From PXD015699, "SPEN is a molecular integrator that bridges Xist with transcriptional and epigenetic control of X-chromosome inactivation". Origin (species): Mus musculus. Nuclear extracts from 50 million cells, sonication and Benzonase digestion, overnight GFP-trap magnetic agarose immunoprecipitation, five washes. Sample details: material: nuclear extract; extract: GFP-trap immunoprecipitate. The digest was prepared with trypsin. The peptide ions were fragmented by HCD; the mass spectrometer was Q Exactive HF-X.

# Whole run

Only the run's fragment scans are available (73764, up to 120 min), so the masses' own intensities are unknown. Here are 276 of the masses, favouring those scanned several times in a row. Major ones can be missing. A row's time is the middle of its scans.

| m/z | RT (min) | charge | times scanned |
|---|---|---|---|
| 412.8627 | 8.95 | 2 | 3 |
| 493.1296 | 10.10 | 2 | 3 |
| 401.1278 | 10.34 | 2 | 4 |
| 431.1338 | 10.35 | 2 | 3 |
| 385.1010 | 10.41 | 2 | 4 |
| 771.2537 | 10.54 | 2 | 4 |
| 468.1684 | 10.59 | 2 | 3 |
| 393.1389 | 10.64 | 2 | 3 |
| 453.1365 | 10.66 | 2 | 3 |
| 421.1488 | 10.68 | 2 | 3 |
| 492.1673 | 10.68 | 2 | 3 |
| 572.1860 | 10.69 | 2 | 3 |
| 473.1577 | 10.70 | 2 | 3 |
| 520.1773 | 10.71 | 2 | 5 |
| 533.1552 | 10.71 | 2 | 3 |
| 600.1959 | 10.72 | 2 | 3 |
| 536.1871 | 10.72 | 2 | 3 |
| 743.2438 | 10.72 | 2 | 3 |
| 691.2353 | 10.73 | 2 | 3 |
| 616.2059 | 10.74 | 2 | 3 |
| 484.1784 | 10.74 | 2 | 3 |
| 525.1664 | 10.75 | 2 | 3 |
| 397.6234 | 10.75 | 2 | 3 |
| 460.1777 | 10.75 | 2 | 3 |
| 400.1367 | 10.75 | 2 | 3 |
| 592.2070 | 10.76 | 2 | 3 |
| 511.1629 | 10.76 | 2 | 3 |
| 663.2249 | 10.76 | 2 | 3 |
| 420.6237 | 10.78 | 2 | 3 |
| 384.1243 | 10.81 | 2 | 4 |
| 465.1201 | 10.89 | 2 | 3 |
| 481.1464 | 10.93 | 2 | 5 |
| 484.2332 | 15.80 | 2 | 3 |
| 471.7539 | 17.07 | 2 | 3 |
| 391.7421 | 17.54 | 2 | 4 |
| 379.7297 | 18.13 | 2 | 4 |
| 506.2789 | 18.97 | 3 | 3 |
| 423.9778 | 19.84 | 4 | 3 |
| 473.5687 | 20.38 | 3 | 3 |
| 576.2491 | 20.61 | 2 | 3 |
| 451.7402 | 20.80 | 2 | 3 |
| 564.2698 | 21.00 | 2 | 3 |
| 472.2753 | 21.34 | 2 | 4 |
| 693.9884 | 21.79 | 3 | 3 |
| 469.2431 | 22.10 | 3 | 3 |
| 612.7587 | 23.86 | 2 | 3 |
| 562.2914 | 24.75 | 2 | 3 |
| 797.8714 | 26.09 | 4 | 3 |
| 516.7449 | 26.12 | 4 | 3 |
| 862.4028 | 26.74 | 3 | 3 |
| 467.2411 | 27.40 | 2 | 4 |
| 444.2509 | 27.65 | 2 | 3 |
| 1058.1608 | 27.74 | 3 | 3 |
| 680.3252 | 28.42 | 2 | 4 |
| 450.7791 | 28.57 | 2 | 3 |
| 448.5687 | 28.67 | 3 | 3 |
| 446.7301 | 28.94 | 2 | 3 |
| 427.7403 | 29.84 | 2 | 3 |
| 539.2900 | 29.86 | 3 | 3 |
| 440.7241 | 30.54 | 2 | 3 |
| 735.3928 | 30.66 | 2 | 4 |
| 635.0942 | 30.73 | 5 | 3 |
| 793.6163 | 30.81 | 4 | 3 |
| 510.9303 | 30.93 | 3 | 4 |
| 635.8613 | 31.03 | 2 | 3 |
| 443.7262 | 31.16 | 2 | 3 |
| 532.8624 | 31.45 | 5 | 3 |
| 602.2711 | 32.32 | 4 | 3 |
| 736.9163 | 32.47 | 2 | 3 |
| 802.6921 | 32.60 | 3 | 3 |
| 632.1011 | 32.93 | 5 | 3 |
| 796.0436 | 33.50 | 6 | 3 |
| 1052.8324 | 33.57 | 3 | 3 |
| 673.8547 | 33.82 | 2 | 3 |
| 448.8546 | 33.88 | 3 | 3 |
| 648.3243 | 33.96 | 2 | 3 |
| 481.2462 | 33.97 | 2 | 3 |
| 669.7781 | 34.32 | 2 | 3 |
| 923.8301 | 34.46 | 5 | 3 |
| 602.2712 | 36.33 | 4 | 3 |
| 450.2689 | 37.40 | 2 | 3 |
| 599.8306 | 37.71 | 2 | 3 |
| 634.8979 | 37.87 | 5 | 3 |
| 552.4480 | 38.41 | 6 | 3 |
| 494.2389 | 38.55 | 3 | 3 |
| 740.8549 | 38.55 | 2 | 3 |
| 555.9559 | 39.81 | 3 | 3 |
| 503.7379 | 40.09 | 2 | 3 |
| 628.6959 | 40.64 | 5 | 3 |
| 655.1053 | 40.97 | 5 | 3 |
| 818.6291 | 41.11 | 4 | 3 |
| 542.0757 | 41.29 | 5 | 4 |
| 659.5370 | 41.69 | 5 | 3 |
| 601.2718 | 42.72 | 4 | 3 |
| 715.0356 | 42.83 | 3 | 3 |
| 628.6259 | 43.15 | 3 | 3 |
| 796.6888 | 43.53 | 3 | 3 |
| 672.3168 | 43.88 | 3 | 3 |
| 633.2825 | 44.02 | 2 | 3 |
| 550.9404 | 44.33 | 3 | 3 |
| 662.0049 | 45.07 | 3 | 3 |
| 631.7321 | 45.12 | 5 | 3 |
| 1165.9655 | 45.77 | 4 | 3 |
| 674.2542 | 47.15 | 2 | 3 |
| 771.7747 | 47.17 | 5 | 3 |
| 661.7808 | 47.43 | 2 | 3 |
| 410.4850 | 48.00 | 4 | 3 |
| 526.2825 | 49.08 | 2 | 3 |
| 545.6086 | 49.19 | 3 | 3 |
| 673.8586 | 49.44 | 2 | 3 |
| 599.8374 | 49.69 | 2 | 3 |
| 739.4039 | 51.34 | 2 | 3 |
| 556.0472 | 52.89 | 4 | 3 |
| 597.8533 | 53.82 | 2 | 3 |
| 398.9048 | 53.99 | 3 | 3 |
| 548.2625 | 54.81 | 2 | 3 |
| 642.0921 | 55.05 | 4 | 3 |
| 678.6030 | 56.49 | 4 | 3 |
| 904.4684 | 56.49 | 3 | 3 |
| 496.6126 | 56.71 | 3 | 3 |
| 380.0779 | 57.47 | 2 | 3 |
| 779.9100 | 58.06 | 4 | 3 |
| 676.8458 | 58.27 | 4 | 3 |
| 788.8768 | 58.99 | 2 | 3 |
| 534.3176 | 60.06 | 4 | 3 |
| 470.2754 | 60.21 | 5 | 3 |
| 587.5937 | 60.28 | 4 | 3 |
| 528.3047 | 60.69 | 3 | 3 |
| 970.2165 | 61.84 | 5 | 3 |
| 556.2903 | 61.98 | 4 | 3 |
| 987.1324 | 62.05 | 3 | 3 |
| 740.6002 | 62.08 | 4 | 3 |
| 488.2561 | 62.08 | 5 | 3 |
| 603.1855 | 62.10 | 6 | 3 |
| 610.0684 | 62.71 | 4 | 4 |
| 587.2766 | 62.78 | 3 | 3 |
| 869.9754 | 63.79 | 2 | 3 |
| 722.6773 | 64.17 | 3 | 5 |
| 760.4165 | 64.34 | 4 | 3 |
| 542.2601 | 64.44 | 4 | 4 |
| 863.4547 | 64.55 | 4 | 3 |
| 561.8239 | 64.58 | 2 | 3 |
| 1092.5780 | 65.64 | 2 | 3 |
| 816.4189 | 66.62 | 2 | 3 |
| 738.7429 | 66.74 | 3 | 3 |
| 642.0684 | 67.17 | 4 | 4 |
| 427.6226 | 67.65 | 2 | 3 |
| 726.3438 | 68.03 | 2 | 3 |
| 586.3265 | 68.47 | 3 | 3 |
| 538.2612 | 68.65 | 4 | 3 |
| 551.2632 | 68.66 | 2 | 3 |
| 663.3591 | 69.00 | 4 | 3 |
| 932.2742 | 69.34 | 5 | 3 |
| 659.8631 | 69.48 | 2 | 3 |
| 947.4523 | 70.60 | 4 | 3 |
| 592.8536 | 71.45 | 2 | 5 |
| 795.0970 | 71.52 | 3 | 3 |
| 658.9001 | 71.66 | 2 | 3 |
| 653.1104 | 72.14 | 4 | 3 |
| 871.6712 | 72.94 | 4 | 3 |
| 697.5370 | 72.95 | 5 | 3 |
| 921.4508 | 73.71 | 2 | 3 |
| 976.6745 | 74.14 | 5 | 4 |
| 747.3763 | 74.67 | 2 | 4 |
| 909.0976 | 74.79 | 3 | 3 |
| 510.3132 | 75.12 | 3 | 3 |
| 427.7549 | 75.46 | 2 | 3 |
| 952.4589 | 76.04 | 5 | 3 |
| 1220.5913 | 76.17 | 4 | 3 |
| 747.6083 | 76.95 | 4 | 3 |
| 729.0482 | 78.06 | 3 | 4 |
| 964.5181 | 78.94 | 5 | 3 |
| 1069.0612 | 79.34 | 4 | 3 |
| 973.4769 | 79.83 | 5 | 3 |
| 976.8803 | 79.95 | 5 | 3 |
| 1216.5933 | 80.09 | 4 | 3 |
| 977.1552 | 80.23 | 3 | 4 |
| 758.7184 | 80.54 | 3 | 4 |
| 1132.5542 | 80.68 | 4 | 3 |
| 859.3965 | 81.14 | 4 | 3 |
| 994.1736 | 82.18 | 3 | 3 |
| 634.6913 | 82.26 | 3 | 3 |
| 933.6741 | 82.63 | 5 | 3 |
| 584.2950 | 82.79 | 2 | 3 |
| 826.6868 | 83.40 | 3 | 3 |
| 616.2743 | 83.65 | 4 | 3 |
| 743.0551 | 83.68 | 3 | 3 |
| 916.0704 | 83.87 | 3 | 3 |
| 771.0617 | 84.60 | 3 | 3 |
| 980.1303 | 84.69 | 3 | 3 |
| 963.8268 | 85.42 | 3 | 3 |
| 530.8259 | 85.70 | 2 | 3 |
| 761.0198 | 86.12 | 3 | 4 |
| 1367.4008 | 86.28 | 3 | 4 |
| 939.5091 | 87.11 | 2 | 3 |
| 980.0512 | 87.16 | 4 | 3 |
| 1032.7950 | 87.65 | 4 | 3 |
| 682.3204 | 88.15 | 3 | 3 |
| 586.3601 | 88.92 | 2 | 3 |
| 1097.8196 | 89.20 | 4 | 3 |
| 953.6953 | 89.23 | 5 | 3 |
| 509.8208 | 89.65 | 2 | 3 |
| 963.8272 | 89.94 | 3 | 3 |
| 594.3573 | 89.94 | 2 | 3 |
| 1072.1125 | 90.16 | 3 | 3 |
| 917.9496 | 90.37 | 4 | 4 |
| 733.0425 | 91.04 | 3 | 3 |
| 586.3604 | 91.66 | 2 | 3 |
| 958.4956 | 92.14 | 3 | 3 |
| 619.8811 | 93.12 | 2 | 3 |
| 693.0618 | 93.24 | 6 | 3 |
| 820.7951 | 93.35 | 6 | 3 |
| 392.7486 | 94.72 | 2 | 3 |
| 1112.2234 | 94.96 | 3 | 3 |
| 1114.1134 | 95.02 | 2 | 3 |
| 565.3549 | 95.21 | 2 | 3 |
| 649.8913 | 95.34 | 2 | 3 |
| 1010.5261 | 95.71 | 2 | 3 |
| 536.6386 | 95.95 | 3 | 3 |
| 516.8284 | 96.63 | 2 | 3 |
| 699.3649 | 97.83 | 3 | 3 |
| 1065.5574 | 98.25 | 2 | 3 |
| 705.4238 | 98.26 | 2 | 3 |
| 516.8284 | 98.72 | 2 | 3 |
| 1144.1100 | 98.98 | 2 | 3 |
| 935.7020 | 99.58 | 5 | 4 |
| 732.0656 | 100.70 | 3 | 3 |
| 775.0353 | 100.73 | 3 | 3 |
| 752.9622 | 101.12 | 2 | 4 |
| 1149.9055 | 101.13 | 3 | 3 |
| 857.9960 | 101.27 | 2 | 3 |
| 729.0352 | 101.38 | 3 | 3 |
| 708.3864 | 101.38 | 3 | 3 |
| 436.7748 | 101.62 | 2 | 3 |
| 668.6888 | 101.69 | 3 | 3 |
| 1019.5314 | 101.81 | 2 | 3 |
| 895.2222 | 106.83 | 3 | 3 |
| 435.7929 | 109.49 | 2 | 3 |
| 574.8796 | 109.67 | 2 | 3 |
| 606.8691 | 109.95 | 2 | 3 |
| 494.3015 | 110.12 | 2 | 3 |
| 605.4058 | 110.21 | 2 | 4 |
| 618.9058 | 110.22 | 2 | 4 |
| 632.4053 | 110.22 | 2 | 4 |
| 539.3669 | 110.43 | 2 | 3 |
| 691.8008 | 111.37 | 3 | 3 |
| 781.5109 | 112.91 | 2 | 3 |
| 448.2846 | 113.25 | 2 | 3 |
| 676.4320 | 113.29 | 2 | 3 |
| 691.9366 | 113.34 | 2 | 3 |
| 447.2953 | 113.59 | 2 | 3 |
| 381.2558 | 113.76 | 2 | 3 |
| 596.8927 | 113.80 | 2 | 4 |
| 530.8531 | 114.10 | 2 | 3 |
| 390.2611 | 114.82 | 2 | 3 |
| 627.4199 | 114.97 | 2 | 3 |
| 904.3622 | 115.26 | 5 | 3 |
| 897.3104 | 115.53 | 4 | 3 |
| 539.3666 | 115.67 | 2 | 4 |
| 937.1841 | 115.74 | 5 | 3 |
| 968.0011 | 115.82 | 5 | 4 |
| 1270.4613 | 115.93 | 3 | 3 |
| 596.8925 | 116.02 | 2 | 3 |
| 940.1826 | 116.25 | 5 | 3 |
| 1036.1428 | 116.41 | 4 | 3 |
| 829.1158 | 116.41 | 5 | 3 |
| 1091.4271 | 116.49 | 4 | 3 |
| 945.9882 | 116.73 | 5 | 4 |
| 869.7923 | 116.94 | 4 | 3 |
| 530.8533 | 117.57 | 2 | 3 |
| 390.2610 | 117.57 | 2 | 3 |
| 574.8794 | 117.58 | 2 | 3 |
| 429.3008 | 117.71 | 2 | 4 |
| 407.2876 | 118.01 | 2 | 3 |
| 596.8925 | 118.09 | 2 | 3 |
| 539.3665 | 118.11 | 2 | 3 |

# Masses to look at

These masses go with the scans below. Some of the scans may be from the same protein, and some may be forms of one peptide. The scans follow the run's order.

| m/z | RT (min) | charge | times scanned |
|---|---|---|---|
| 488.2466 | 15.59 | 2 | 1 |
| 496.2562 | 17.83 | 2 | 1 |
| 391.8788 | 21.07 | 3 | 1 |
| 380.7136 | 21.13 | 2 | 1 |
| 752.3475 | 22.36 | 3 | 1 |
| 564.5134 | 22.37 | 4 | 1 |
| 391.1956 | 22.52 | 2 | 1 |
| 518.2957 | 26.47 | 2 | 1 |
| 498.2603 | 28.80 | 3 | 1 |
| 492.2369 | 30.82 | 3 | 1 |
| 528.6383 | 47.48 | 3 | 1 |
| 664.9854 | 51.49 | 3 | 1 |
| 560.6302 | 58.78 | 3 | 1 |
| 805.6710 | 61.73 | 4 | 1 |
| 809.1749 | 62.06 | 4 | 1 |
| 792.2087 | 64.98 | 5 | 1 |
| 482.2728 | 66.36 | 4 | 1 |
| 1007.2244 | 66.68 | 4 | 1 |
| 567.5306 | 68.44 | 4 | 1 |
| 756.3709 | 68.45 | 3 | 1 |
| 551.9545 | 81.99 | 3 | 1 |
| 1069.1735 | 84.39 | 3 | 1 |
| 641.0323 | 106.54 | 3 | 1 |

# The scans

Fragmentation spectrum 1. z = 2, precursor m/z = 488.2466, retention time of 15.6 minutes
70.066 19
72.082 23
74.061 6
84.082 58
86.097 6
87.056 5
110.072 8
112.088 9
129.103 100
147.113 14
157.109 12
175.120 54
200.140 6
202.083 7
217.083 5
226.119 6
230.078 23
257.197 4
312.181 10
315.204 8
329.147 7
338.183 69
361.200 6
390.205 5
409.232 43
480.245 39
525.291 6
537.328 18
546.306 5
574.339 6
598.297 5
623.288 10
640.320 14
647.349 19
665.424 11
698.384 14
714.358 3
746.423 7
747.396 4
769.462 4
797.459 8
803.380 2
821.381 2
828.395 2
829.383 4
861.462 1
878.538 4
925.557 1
Annotated peaks: imm(V) 72.082, imm(T) 74.061, imm(K-NH3) 84.082, a1 87.056, imm(R-NH3) 112.088, y1-H2O 129.103, y1 147.113, y2-H2O 200.140, a2 202.083, b2 230.078, b3 329.147, y5 546.306, y6 647.349, y7 746.423, b8 829.383
Best hit: NDVTDGRAK
Estimated confidence: 0.98

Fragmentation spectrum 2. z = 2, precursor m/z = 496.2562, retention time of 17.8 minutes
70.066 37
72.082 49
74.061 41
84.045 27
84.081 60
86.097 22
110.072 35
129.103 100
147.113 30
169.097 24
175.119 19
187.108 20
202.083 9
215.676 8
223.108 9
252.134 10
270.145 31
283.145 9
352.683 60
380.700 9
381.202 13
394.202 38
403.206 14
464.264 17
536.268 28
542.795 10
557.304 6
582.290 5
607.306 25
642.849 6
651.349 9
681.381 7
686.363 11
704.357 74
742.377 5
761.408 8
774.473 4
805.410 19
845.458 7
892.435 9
Annotated peaks: imm(P) 70.066, imm(V) 72.082, imm(T) 74.061, imm(Q-NH3) 84.045, imm(K-NH3) 84.081, y1-H2O 129.103, y1 147.113, b2-H2O 169.097, b2 187.108, b3-H2O 270.145, y7^2 352.683, y8-H2O^2 394.202, y8^2 403.206, y5 536.268, y6 607.306, y7 704.357, y8 805.410, y9 892.435
Best hit: VSTPASSSQK
Estimated confidence: 0.99

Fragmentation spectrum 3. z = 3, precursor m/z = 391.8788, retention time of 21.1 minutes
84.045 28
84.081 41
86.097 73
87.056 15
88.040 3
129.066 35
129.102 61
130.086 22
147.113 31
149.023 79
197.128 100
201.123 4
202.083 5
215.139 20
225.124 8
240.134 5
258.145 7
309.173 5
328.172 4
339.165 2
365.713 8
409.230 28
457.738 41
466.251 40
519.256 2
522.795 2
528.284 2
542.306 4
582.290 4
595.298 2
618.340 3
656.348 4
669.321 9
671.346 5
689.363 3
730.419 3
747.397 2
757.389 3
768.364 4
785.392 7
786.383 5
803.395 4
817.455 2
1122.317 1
Annotated peaks: imm(E-H2O) 84.045, imm(K-NH3) 84.081, imm(L/I) 86.097, imm(N) 87.056, y1-H2O 129.102, y1-NH3 130.086, y1 147.113, a2 215.139, b2-H2O 225.124, y2-H2O 258.145, y5^2 309.173, b3-H2O 339.165, y6^2 365.713, y7^2 409.230, y8-NH3^2 457.738, y8^2 466.251, y9^2 522.795, y6 730.419, y7 817.455
Best hit: EINSLRGQEK
Estimated confidence: 0.99

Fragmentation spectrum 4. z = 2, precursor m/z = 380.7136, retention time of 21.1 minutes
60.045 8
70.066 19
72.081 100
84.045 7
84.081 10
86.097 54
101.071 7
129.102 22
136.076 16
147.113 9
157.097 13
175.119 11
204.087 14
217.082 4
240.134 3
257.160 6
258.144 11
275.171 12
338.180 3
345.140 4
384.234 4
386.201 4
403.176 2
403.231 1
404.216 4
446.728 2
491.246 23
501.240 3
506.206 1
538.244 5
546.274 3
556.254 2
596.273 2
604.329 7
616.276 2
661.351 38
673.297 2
Annotated peaks: imm(S) 60.045, imm(V) 72.081, imm(E-H2O) 84.045, imm(K-NH3) 84.081, imm(L/I) 86.097, imm(Q) 101.071, a2 129.102, y1 147.113, b2 157.097, int SE 217.082, y2-H2O 257.160, y2-NH3 258.144, y2 275.171, int SEQ 345.140, y3-H2O 386.201, y3 404.216, y4 491.246, y5 604.329, y6 661.351
Best hit: VGISEQK
Estimated confidence: 0.99

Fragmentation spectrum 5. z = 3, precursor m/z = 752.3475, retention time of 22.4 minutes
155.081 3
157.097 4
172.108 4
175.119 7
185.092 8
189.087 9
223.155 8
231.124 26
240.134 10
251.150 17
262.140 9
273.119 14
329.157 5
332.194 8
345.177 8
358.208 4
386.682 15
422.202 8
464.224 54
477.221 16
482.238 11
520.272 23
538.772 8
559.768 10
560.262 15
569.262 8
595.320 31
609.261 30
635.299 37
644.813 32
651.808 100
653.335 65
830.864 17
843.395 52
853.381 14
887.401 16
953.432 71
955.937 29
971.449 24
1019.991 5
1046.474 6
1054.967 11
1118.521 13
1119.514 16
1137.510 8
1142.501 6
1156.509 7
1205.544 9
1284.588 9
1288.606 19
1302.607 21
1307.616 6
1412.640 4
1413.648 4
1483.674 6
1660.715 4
Annotated peaks: int PS-CO 157.097, int PS 185.092, a2 189.087, int HL-CO 223.155, int HL 251.150, int SGQ 273.119, y3 332.194, b3 345.177, y7^2 386.682, y8^2 422.202, b4-H2O 464.224, b8^2 477.221, b4 482.238, y5 520.272, y10^2 559.768, b10-H2O^2 560.262, b10^2 569.262, b5 595.320, y6 635.299, y12^2 651.808, y15^2 830.864, y8 843.395, y16^2 887.401, b8 953.432, y17^2 955.937, y9 971.449, y18^2 1019.991, b19^2 1054.967, y10 1118.521, b10-H2O 1119.514, b10 1137.510, y11 1205.544, b11 1284.588, y12 1302.607, b12 1412.640, b12 M+1 1413.648, b13 1483.674, y15 1660.715
Best hit: SEKHLENDPSFQAHDTSGQK
Estimated confidence: 0.99

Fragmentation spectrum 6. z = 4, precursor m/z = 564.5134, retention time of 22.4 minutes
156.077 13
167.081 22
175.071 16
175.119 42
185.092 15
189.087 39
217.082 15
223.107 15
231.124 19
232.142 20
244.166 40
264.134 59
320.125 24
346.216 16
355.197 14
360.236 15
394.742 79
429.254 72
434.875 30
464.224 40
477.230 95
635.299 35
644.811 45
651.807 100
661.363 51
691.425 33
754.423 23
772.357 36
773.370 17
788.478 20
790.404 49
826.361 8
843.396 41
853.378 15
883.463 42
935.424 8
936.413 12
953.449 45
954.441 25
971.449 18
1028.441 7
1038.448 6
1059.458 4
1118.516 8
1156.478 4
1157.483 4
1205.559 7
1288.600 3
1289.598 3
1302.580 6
The same neutral mass as scan 5, in a different charge state and at about the same time. Shared peaks include scan 5's y6, y8, y9, y10, y11 and y12^2.
Annotated peaks: int PS-H2O 167.081, int PS 185.092, a2 189.087, b2 217.082, y12^3 434.875, b4-H2O 464.224, y9-H2O^2 477.230, y6 635.299, y12^2 651.807, y7 772.357, y8-NH3 826.361, y8 843.396, b8-H2O 935.424, b8-NH3 936.413, y9-NH3 954.441, y9 971.449, y10 1118.516, y11 1205.559
Best hit: SEKHLENDPSFQAHDTSGQK
Estimated confidence: 0.90

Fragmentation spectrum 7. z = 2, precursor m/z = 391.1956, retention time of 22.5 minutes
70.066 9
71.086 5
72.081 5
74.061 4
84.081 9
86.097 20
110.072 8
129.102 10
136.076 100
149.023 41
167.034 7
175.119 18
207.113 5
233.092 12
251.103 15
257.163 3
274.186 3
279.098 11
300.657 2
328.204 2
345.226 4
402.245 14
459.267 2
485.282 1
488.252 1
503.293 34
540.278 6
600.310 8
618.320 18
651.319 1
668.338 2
Annotated peaks: imm(V) 72.081, imm(T) 74.061, imm(Y) 136.076, y1 175.119, a2 251.103, y2-NH3 257.163, y2 274.186, b2 279.098, y6-H2O^2 300.657, y3 345.226, y4 402.245, y5-H2O 485.282, y5 503.293, y6-H2O 600.310, y6 618.320
Best hit: YDTGAVR
Estimated confidence: 0.99

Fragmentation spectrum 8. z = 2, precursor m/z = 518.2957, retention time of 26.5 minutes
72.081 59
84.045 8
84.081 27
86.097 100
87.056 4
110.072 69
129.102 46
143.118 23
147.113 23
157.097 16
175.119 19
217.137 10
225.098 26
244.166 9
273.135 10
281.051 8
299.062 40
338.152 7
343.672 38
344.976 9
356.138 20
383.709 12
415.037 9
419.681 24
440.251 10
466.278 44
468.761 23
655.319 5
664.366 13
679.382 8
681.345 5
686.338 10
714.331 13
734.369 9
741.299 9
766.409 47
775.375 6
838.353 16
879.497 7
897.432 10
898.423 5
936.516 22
Against scan 4, the neutral mass is about 275.16 Da heavier. Recurring here: that scan's b2 and y1. Shifted by that mass: scan 4's y3 to 679.382 (y5 here), y4 to 766.409 (y6 here), y5 to 879.497 (y7 here), y6 to 936.516 (y8 here).
Annotated peaks: imm(V) 72.081, imm(E-H2O) 84.045, imm(K-NH3) 84.081, imm(L/I) 86.097, a2 129.102, y1 147.113, b2 157.097, y6^2 383.709, y7^2 440.251, y8^2 468.761, y5 679.382, y6 766.409, y7 879.497, y8 936.516
Best hit: VGISEQKFK
Estimated confidence: 0.99

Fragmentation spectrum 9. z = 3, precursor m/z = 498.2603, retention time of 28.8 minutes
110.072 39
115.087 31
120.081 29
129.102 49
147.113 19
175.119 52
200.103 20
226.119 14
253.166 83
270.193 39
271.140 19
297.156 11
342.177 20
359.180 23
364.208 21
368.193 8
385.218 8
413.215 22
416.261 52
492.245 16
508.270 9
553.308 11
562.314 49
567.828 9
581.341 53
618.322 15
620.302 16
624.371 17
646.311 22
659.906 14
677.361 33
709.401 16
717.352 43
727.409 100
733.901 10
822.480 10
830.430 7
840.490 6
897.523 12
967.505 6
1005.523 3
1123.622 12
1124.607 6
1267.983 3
Annotated peaks: imm(H) 110.072, imm(F) 120.081, y1 175.119, y6^2 359.180, y4 492.245, b4-H2O 508.270, y5 620.302, b5-NH3 646.311, y6 717.352, y7 830.430, y8 967.505
Best hit: QLFHHLPQETSR
Estimated confidence: 0.99

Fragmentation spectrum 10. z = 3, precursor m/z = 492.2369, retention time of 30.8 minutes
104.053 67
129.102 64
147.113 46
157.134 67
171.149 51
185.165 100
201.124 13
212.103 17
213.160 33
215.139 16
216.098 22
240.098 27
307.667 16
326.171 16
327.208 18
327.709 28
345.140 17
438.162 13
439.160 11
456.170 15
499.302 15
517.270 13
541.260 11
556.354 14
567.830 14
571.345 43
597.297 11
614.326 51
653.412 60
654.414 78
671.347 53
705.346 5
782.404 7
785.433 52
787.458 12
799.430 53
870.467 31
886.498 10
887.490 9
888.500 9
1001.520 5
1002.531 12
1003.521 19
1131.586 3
Annotated peaks: imm(M) 104.053, y1-H2O 129.102, y1 147.113, b2 216.098, y5^2 307.667, int TEN 345.140, y4 517.270, b5-H2O 541.260, y5-NH3 597.297, y5 614.326, y6 671.347
Best hit: NTLTENMGPNQQK
Estimated confidence: 0.90

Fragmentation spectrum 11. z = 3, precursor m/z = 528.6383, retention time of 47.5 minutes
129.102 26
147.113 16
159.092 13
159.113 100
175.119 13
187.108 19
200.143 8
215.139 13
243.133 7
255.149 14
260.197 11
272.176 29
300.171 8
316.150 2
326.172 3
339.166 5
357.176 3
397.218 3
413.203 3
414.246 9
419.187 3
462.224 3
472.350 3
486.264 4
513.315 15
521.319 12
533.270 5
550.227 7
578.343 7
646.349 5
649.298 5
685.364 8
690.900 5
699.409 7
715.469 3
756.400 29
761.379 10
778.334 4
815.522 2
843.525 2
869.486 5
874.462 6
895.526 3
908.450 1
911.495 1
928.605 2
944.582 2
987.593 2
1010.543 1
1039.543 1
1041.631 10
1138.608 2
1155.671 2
Annotated peaks: y1-H2O 129.102, y1 147.113, a2 159.113, b2 187.108, int EL-CO 215.139, int EL 243.133, y2 260.197, b3 316.150, int ELN-H2O 339.166, int ELN 357.176, y4 472.350, y9^2 521.319, y10^2 578.343, y12-NH3^2 690.900, y12^2 699.409, y6 715.469, y7 843.525, y8 944.582, y9 1041.631, y10 1155.671
Best hit: SVELNPTQKDLVLK
Estimated confidence: 0.99

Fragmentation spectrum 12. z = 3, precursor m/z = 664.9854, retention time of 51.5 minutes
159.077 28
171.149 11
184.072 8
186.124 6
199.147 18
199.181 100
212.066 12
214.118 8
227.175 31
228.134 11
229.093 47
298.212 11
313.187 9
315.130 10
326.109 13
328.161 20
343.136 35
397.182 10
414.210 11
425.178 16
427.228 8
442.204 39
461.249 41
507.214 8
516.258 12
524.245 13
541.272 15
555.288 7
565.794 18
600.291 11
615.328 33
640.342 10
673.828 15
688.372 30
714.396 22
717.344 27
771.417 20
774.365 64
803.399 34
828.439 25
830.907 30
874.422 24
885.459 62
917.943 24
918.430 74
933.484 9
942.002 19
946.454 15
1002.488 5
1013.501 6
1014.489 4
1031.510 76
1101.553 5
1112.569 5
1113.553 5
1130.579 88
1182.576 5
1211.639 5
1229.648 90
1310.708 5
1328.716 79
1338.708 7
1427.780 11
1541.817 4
Annotated peaks: b2 159.077, b4-H2O 315.130, y7^2 461.249, y9^2 600.291, y10^2 673.828, y11^2 717.344, y12^2 774.365, y13^2 830.907, y14^2 874.422, y15^2 917.943, y16^2 946.454
Best hit: TGSSLNSFYDQREYIGR
Estimated confidence: 0.99

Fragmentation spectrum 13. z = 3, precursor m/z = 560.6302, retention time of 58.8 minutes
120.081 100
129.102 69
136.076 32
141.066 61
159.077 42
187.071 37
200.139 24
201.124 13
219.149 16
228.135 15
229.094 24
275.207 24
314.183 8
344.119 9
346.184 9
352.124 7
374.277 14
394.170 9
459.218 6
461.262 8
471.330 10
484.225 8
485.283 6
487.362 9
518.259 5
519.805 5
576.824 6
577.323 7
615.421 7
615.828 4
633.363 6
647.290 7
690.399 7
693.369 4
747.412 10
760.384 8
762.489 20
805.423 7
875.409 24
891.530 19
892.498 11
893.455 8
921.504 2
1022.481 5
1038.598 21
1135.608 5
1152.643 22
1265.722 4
Annotated peaks: imm(F) 120.081, y1-H2O 129.102, a2 159.077, b2 187.071, int NL-CO 200.139, int NL 228.135, int GGN 229.094, y2 275.207, int DGGN 344.119, y3 374.277, y4 487.362, y8^2 519.805, y9^2 576.824, y9^2 M+1 577.323, y5 615.421, y10^2 633.363, y13^2 747.412, y6 762.489, y7 891.530, y8 1038.598, y9-NH3 1135.608, y9 1152.643, y10 1265.722
Best hit: ADGGNLNFEFQIVKK
Estimated confidence: 0.99
Probable co-eluting peptide: VFDLEDEVR/2 at m/z 561.28, with y4 518.259, y6 760.384, y7 875.409, y8 1022.481

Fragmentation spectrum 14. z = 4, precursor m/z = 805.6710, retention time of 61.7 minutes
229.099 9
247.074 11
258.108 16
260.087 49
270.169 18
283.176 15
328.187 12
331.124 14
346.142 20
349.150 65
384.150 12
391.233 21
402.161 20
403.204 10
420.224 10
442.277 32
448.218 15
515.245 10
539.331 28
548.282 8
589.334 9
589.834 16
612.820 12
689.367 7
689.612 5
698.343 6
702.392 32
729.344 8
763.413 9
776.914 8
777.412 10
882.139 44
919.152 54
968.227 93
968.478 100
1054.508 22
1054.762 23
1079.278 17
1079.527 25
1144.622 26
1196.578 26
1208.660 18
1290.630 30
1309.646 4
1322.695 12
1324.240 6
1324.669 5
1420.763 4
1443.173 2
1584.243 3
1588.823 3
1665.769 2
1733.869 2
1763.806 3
Annotated peaks: b3 349.150, y3 391.233, a4 420.224, b4 448.218, y5 589.334, y11^2 612.820, y21^3 763.413, y24^3 882.139, y21^2 1144.622, y22^2 1208.660, y24^2 1322.695
Best hit: SNFVQPMQGEVIRPPLTTPAHTTQPTPFK
Estimated confidence: 0.90

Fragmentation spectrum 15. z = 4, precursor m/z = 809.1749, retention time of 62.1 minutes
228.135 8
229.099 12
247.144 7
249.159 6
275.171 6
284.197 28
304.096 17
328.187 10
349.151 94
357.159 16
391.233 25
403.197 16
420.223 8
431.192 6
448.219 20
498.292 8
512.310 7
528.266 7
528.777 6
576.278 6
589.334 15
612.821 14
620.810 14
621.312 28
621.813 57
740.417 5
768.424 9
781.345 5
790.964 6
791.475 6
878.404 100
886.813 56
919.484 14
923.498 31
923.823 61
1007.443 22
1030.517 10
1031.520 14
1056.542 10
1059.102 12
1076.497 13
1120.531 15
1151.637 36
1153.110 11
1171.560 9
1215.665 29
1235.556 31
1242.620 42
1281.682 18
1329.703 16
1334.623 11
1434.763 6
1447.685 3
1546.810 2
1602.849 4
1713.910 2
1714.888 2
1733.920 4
Annotated peaks: b3 349.151, int QPM 357.159, y3 391.233, a4 420.223, b4-NH3 431.192, b4 448.219, y9^2 528.777, b5 576.278, y5 589.334, y11^2 612.821, y24^3 886.813, y8 919.484, y9 1056.542, y21^2 1151.637, y22^2 1215.665, y24^2 1329.703, y26-NH3^2 1434.763, y16 1733.920
Best hit: SNFVQPMQGEVIR[+14.0157]PPLTTPAHTTQPTPFK
Estimated confidence: 0.30
Other possibilities: SNFVQPMQGE[+14.0157]VIRPPLTTPAHTTQPTPFK (0.10)

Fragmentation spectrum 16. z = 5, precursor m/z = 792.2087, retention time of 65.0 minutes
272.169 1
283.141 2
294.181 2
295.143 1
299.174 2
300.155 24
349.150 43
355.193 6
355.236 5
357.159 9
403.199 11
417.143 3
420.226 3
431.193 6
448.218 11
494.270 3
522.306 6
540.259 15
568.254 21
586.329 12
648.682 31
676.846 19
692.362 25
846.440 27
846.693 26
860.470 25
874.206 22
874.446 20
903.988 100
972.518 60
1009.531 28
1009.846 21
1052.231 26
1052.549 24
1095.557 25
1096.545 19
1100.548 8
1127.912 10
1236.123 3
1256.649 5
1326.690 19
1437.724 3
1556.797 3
Against scan 14, the neutral mass is about 737.35 Da heavier. Shared peaks include that scan's b3 and b4. Moved by the same mass, divided by the ion's charge: scan 14's y5 to 1326.690 (y11 here), y24^3 to 1127.912 (y30^3 here).
Annotated peaks: y2 294.181, b3 349.150, a4 420.226, b4-NH3 431.193, b4 448.218, y29^3 1095.557, y30^3 1127.912, y22^2 1236.123, y11 1326.690, y12-NH3 1437.724
Best hit: SNFVQPMQGEVIRPPLTTPAHTTQPTPFKFNSNFK
Estimated confidence: 0.60

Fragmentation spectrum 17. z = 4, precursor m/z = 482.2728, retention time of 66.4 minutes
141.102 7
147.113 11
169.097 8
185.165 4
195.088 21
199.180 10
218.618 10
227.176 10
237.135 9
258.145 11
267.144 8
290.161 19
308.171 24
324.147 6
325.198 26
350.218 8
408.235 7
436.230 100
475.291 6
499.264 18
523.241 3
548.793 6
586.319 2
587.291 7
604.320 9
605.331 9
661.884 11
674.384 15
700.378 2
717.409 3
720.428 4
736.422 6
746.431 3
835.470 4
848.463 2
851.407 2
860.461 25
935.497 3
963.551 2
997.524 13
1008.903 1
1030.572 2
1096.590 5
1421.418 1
Annotated peaks: int PA-CO 141.102, y1 147.113, int PA 169.097, b2 195.088, int LL-CO 199.180, b4^2 218.618, int LL 227.176, int VH 237.135, y2-NH3 258.145, b5^2 267.144, b3-H2O 290.161, b3 308.171, int HW 324.147, int LVH 350.218, a4 408.235, b4 436.230, y4 475.291, y8^2 499.264, int HWAQ 523.241, y9^2 548.793, b6-NH3 587.291, b6 604.320, y11^2 661.884, y6 674.384, b7-NH3 700.378, b7 717.409, y7 860.461, y8 997.524, y9 1096.590
Best hit: HGLQPALLVHWAQSLQK
Estimated confidence: 0.99

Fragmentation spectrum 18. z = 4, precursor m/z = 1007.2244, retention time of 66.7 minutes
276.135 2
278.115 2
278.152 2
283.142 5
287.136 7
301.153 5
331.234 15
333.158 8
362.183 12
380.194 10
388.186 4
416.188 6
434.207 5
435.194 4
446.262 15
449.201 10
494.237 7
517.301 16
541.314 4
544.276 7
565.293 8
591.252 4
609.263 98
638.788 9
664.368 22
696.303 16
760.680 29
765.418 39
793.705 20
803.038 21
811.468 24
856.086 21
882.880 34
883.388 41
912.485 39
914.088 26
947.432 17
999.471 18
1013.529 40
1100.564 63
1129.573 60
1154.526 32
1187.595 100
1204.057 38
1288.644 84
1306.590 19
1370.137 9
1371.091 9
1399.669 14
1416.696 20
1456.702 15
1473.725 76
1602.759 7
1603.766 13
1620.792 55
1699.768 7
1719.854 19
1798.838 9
Annotated peaks: int FQ 276.135, int GQT 287.136, int GSGV 301.153, y3 331.234, int FGQ 333.158, b3-H2O 362.183, b3 380.194, int SFQA 434.207, y4 446.262, b4 494.237, y5 517.301, b5-H2O 591.252, b5 609.263, b11^2 638.788, y6 664.368, b12^2 696.303, y7 765.418, b16^2 882.880, b16^2 M+1 883.388, y8 912.485, y9 1013.529, y10 1100.564, y11 1187.595, y12 1288.644, y13-NH3 1399.669, y13 1416.696, y14-NH3 1456.702, y14 1473.725, y15-NH3 1603.766, y15 1620.792, y16 1719.854
Best hit: HLENDPSFQAHDTSGQKNGSGVVFGQTSSTFTFADLAK
Estimated confidence: 0.99

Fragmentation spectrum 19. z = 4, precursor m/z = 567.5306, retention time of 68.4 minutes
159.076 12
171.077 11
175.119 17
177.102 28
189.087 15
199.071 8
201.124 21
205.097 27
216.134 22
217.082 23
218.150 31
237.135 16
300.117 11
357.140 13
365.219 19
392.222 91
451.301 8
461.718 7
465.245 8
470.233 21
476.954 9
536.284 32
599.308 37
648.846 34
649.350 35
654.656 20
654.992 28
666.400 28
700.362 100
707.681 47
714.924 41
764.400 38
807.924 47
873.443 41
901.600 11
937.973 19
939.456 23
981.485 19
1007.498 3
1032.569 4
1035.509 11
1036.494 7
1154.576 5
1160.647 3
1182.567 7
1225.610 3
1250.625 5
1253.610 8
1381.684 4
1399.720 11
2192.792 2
Annotated peaks: int GT 159.076, int TS-H2O 171.077, a2 177.102, int TS 189.087, int SE-H2O 199.071, y2-NH3 201.124, b2 205.097, int SK 216.134, int SE 217.082, y2 218.150, y3 365.219, y17^3 654.656, y17^3 M+1 654.992, y12^2 700.362, b19^3 707.681, y13^2 764.400, y14^2 807.924, y15^2 873.443, y16^2 937.973, y17^2 981.485, b12 1381.684, y12 1399.720
Best hit: FGTSEMSKPFRIGFEGMFAK
Estimated confidence: 0.99

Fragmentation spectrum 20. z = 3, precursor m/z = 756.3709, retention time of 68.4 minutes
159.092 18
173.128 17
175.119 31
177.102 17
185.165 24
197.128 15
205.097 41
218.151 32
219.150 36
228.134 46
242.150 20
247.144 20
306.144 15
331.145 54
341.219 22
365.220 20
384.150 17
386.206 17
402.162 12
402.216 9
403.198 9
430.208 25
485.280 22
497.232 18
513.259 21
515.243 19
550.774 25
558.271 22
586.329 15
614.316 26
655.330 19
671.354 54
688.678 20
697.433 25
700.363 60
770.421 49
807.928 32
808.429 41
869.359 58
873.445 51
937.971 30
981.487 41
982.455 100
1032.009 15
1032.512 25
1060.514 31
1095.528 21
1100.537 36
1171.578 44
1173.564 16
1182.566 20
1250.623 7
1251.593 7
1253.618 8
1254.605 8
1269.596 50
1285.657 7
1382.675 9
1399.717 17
The same neutral mass as scan 19, at another charge and at about the same time. Shared peaks include that scan's y2, y3, y12, y12^2, y14^2, y15^2, y16^2 and y17^2.
Annotated peaks: a2 177.102, b2 205.097, y2 218.151, b3 306.144, y3 365.220, y12^2 700.363, y14^2 807.928, y14^2 M+1 808.429, y15^2 873.445, y16^2 937.971, y17^2 981.487, y18^2 1032.009, y18^2 M+1 1032.512, y19^2 1060.514, b11-NH3 1251.593, y11-NH3 1285.657, y12-NH3 1382.675, y12 1399.717
Best hit: FGTSEMSKPFRIGFEGMFAK
Estimated confidence: 0.90

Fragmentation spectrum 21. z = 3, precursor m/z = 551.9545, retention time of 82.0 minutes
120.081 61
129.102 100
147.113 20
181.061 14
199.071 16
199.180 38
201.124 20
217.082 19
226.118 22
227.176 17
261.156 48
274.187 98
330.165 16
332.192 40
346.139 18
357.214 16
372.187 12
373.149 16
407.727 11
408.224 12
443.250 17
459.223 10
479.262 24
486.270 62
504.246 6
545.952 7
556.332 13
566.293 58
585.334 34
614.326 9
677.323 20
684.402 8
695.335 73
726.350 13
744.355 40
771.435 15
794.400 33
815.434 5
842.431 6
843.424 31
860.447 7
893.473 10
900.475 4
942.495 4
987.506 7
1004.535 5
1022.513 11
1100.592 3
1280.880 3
Annotated peaks: imm(F) 120.081, y1-H2O 129.102, y1 147.113, int ES-H2O 199.071, int ES 217.082, y2 261.156, y3 332.192, int KEV 357.214, b6-H2O^2 372.187, b3-H2O 373.149, y4 479.262, b4 504.246, prec-H2O^3 545.952, y5 566.293, b5-H2O 614.326, y6-H2O 677.323, y6 695.335, b6-NH3 744.355, y7 794.400, b7-NH3 843.424, b7 860.447, y8 893.473, b8-NH3 942.495, y9 1022.513
Best hit: QDFLKEVVESFANK
Estimated confidence: 0.99

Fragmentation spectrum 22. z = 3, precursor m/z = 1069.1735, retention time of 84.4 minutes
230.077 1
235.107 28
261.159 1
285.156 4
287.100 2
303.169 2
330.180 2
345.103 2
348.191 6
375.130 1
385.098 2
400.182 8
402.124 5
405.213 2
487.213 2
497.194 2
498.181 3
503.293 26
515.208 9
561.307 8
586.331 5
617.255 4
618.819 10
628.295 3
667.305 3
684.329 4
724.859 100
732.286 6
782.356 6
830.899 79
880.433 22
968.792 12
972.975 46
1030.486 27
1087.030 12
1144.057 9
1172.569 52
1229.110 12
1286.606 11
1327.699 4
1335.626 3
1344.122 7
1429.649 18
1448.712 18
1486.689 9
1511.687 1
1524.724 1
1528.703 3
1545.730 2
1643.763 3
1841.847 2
Annotated peaks: int ND 230.077, b2 235.107, int FL 261.159, int LGN 285.156, int GND 287.100, b3-H2O 330.180, int NDD 345.103, b3 348.191, int LGND 400.182, int GNDD 402.124, b4 405.213, y5 503.293, y10^2 561.307, b6-NH3 617.255, y11^2 618.819, y13^2 724.859, b7-NH3 732.286, y15^2 830.899, y16^2 880.433, y18^2 972.975, y19^2 1030.486, y20^2 1087.030, y21^2 1144.057, y22^2 1172.569, y23^2 1229.110, y24^2 1286.606, y25-NH3^2 1335.626, y25^2 1344.122, y13 1448.712, b15-NH3 1528.703, b15 1545.730, y15-NH3 1643.763
Best hit: SFLGNDDIGNLDGQVPDPDDLARYDTGAVR
Estimated confidence: 0.99

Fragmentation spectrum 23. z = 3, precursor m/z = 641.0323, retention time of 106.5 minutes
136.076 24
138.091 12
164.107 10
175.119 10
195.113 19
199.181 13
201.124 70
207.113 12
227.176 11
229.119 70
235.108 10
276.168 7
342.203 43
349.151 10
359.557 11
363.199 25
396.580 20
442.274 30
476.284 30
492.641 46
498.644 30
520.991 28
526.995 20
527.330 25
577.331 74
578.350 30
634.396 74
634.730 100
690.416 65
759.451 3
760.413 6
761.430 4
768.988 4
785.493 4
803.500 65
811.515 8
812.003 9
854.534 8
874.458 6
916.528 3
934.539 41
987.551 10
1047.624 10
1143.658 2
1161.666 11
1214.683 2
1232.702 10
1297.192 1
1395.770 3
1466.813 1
Annotated peaks: imm(Y) 136.076, y1 175.119, int LL-CO 199.181, a2 201.124, int AY-CO 207.113, int LL 227.176, b2 229.119, int AY 235.108, y2 276.168, b3 342.203, int YAN 349.151, y3 363.199, y4 476.284, y5 577.331, y6 690.416, y7-H2O 785.493, y7 803.500, y8-H2O 916.528, y8 934.539, b9 987.551, y9 1047.624, y10-H2O 1143.658, y10 1161.666, y11 1232.702, y12 1395.770, y13 1466.813
Best hit: DLLLAYANLMLLTLSTR
Estimated confidence: 0.99

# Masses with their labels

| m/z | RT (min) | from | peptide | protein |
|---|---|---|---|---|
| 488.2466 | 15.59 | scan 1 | NDVTDGRAK | Ranbp2 |
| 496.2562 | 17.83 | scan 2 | VSTPASSSQK | Vps72 |
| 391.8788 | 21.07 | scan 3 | EINSLRGQEK | Ranbp2 |
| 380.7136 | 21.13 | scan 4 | VGISEQK | Ranbp2 |
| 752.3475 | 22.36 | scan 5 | SEKHLENDPSFQAHDTSGQK | Ranbp2 |
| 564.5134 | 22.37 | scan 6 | SEKHLENDPSFQAHDTSGQK | Ranbp2 |
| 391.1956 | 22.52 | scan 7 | YDTGAVR | Ranbp2 |
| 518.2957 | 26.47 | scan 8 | VGISEQKFK | Ranbp2 |
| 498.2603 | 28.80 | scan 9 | QLFHHLPQETSR | Ranbp2 |
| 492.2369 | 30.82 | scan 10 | NTLTENMGPNQQK | Ranbp2 |
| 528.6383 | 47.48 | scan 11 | SVELNPTQKDLVLK | Ranbp2 |
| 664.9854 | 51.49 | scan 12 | TGSSLNSFYDQREYIGR | Ranbp2 |
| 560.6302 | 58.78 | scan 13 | ADGGNLNFEFQIVKK | Ranbp2 |
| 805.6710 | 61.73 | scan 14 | SNFVQPMQGEVIRPPLTTPAHTTQPTPFK | Ranbp2 |
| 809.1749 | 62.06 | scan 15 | SNFVQPMQGEVIR[+14.0157]PPLTTPAHTTQPTPFK (only a guess) | Ranbp2, if the peptide is right |
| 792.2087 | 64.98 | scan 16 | SNFVQPMQGEVIRPPLTTPAHTTQPTPFKFNSNFK (uncertain) | Ranbp2, if the peptide is right |
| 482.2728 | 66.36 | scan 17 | HGLQPALLVHWAQSLQK | Ranbp2 |
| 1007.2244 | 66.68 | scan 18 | HLENDPSFQAHDTSGQKNGSGVVFGQTSSTFTFADLAK | Ranbp2 |
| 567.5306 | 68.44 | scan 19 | FGTSEMSKPFRIGFEGMFAK | Ranbp2 |
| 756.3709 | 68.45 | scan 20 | FGTSEMSKPFRIGFEGMFAK | Ranbp2 |
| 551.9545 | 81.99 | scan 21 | QDFLKEVVESFANK | Ranbp2 |
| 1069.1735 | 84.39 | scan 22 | SFLGNDDIGNLDGQVPDPDDLARYDTGAVR | Ranbp2 |
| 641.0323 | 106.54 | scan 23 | DLLLAYANLMLLTLSTR | Ranbp2 |

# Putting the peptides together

- Scans 1, 3, 4, 5, 6, 7, 8, 9, 10, 11, 12, 13, 14, 17, 18, 19, 20, 21, 22 and 23: 18 peptides of E3 SUMO-protein ligase RanBP2 (Ranbp2, Q9ERU9). These scans cover residues 86-99, 107-115, 234-250, 366-379, 399-428, 459-470, 558-601, 1003-1031, 1103-1115, 1331-1345, 1538-1557, 1687-1695 and 1749-1789 of its 3053 residues. Scans 15 and 16 may belong here too.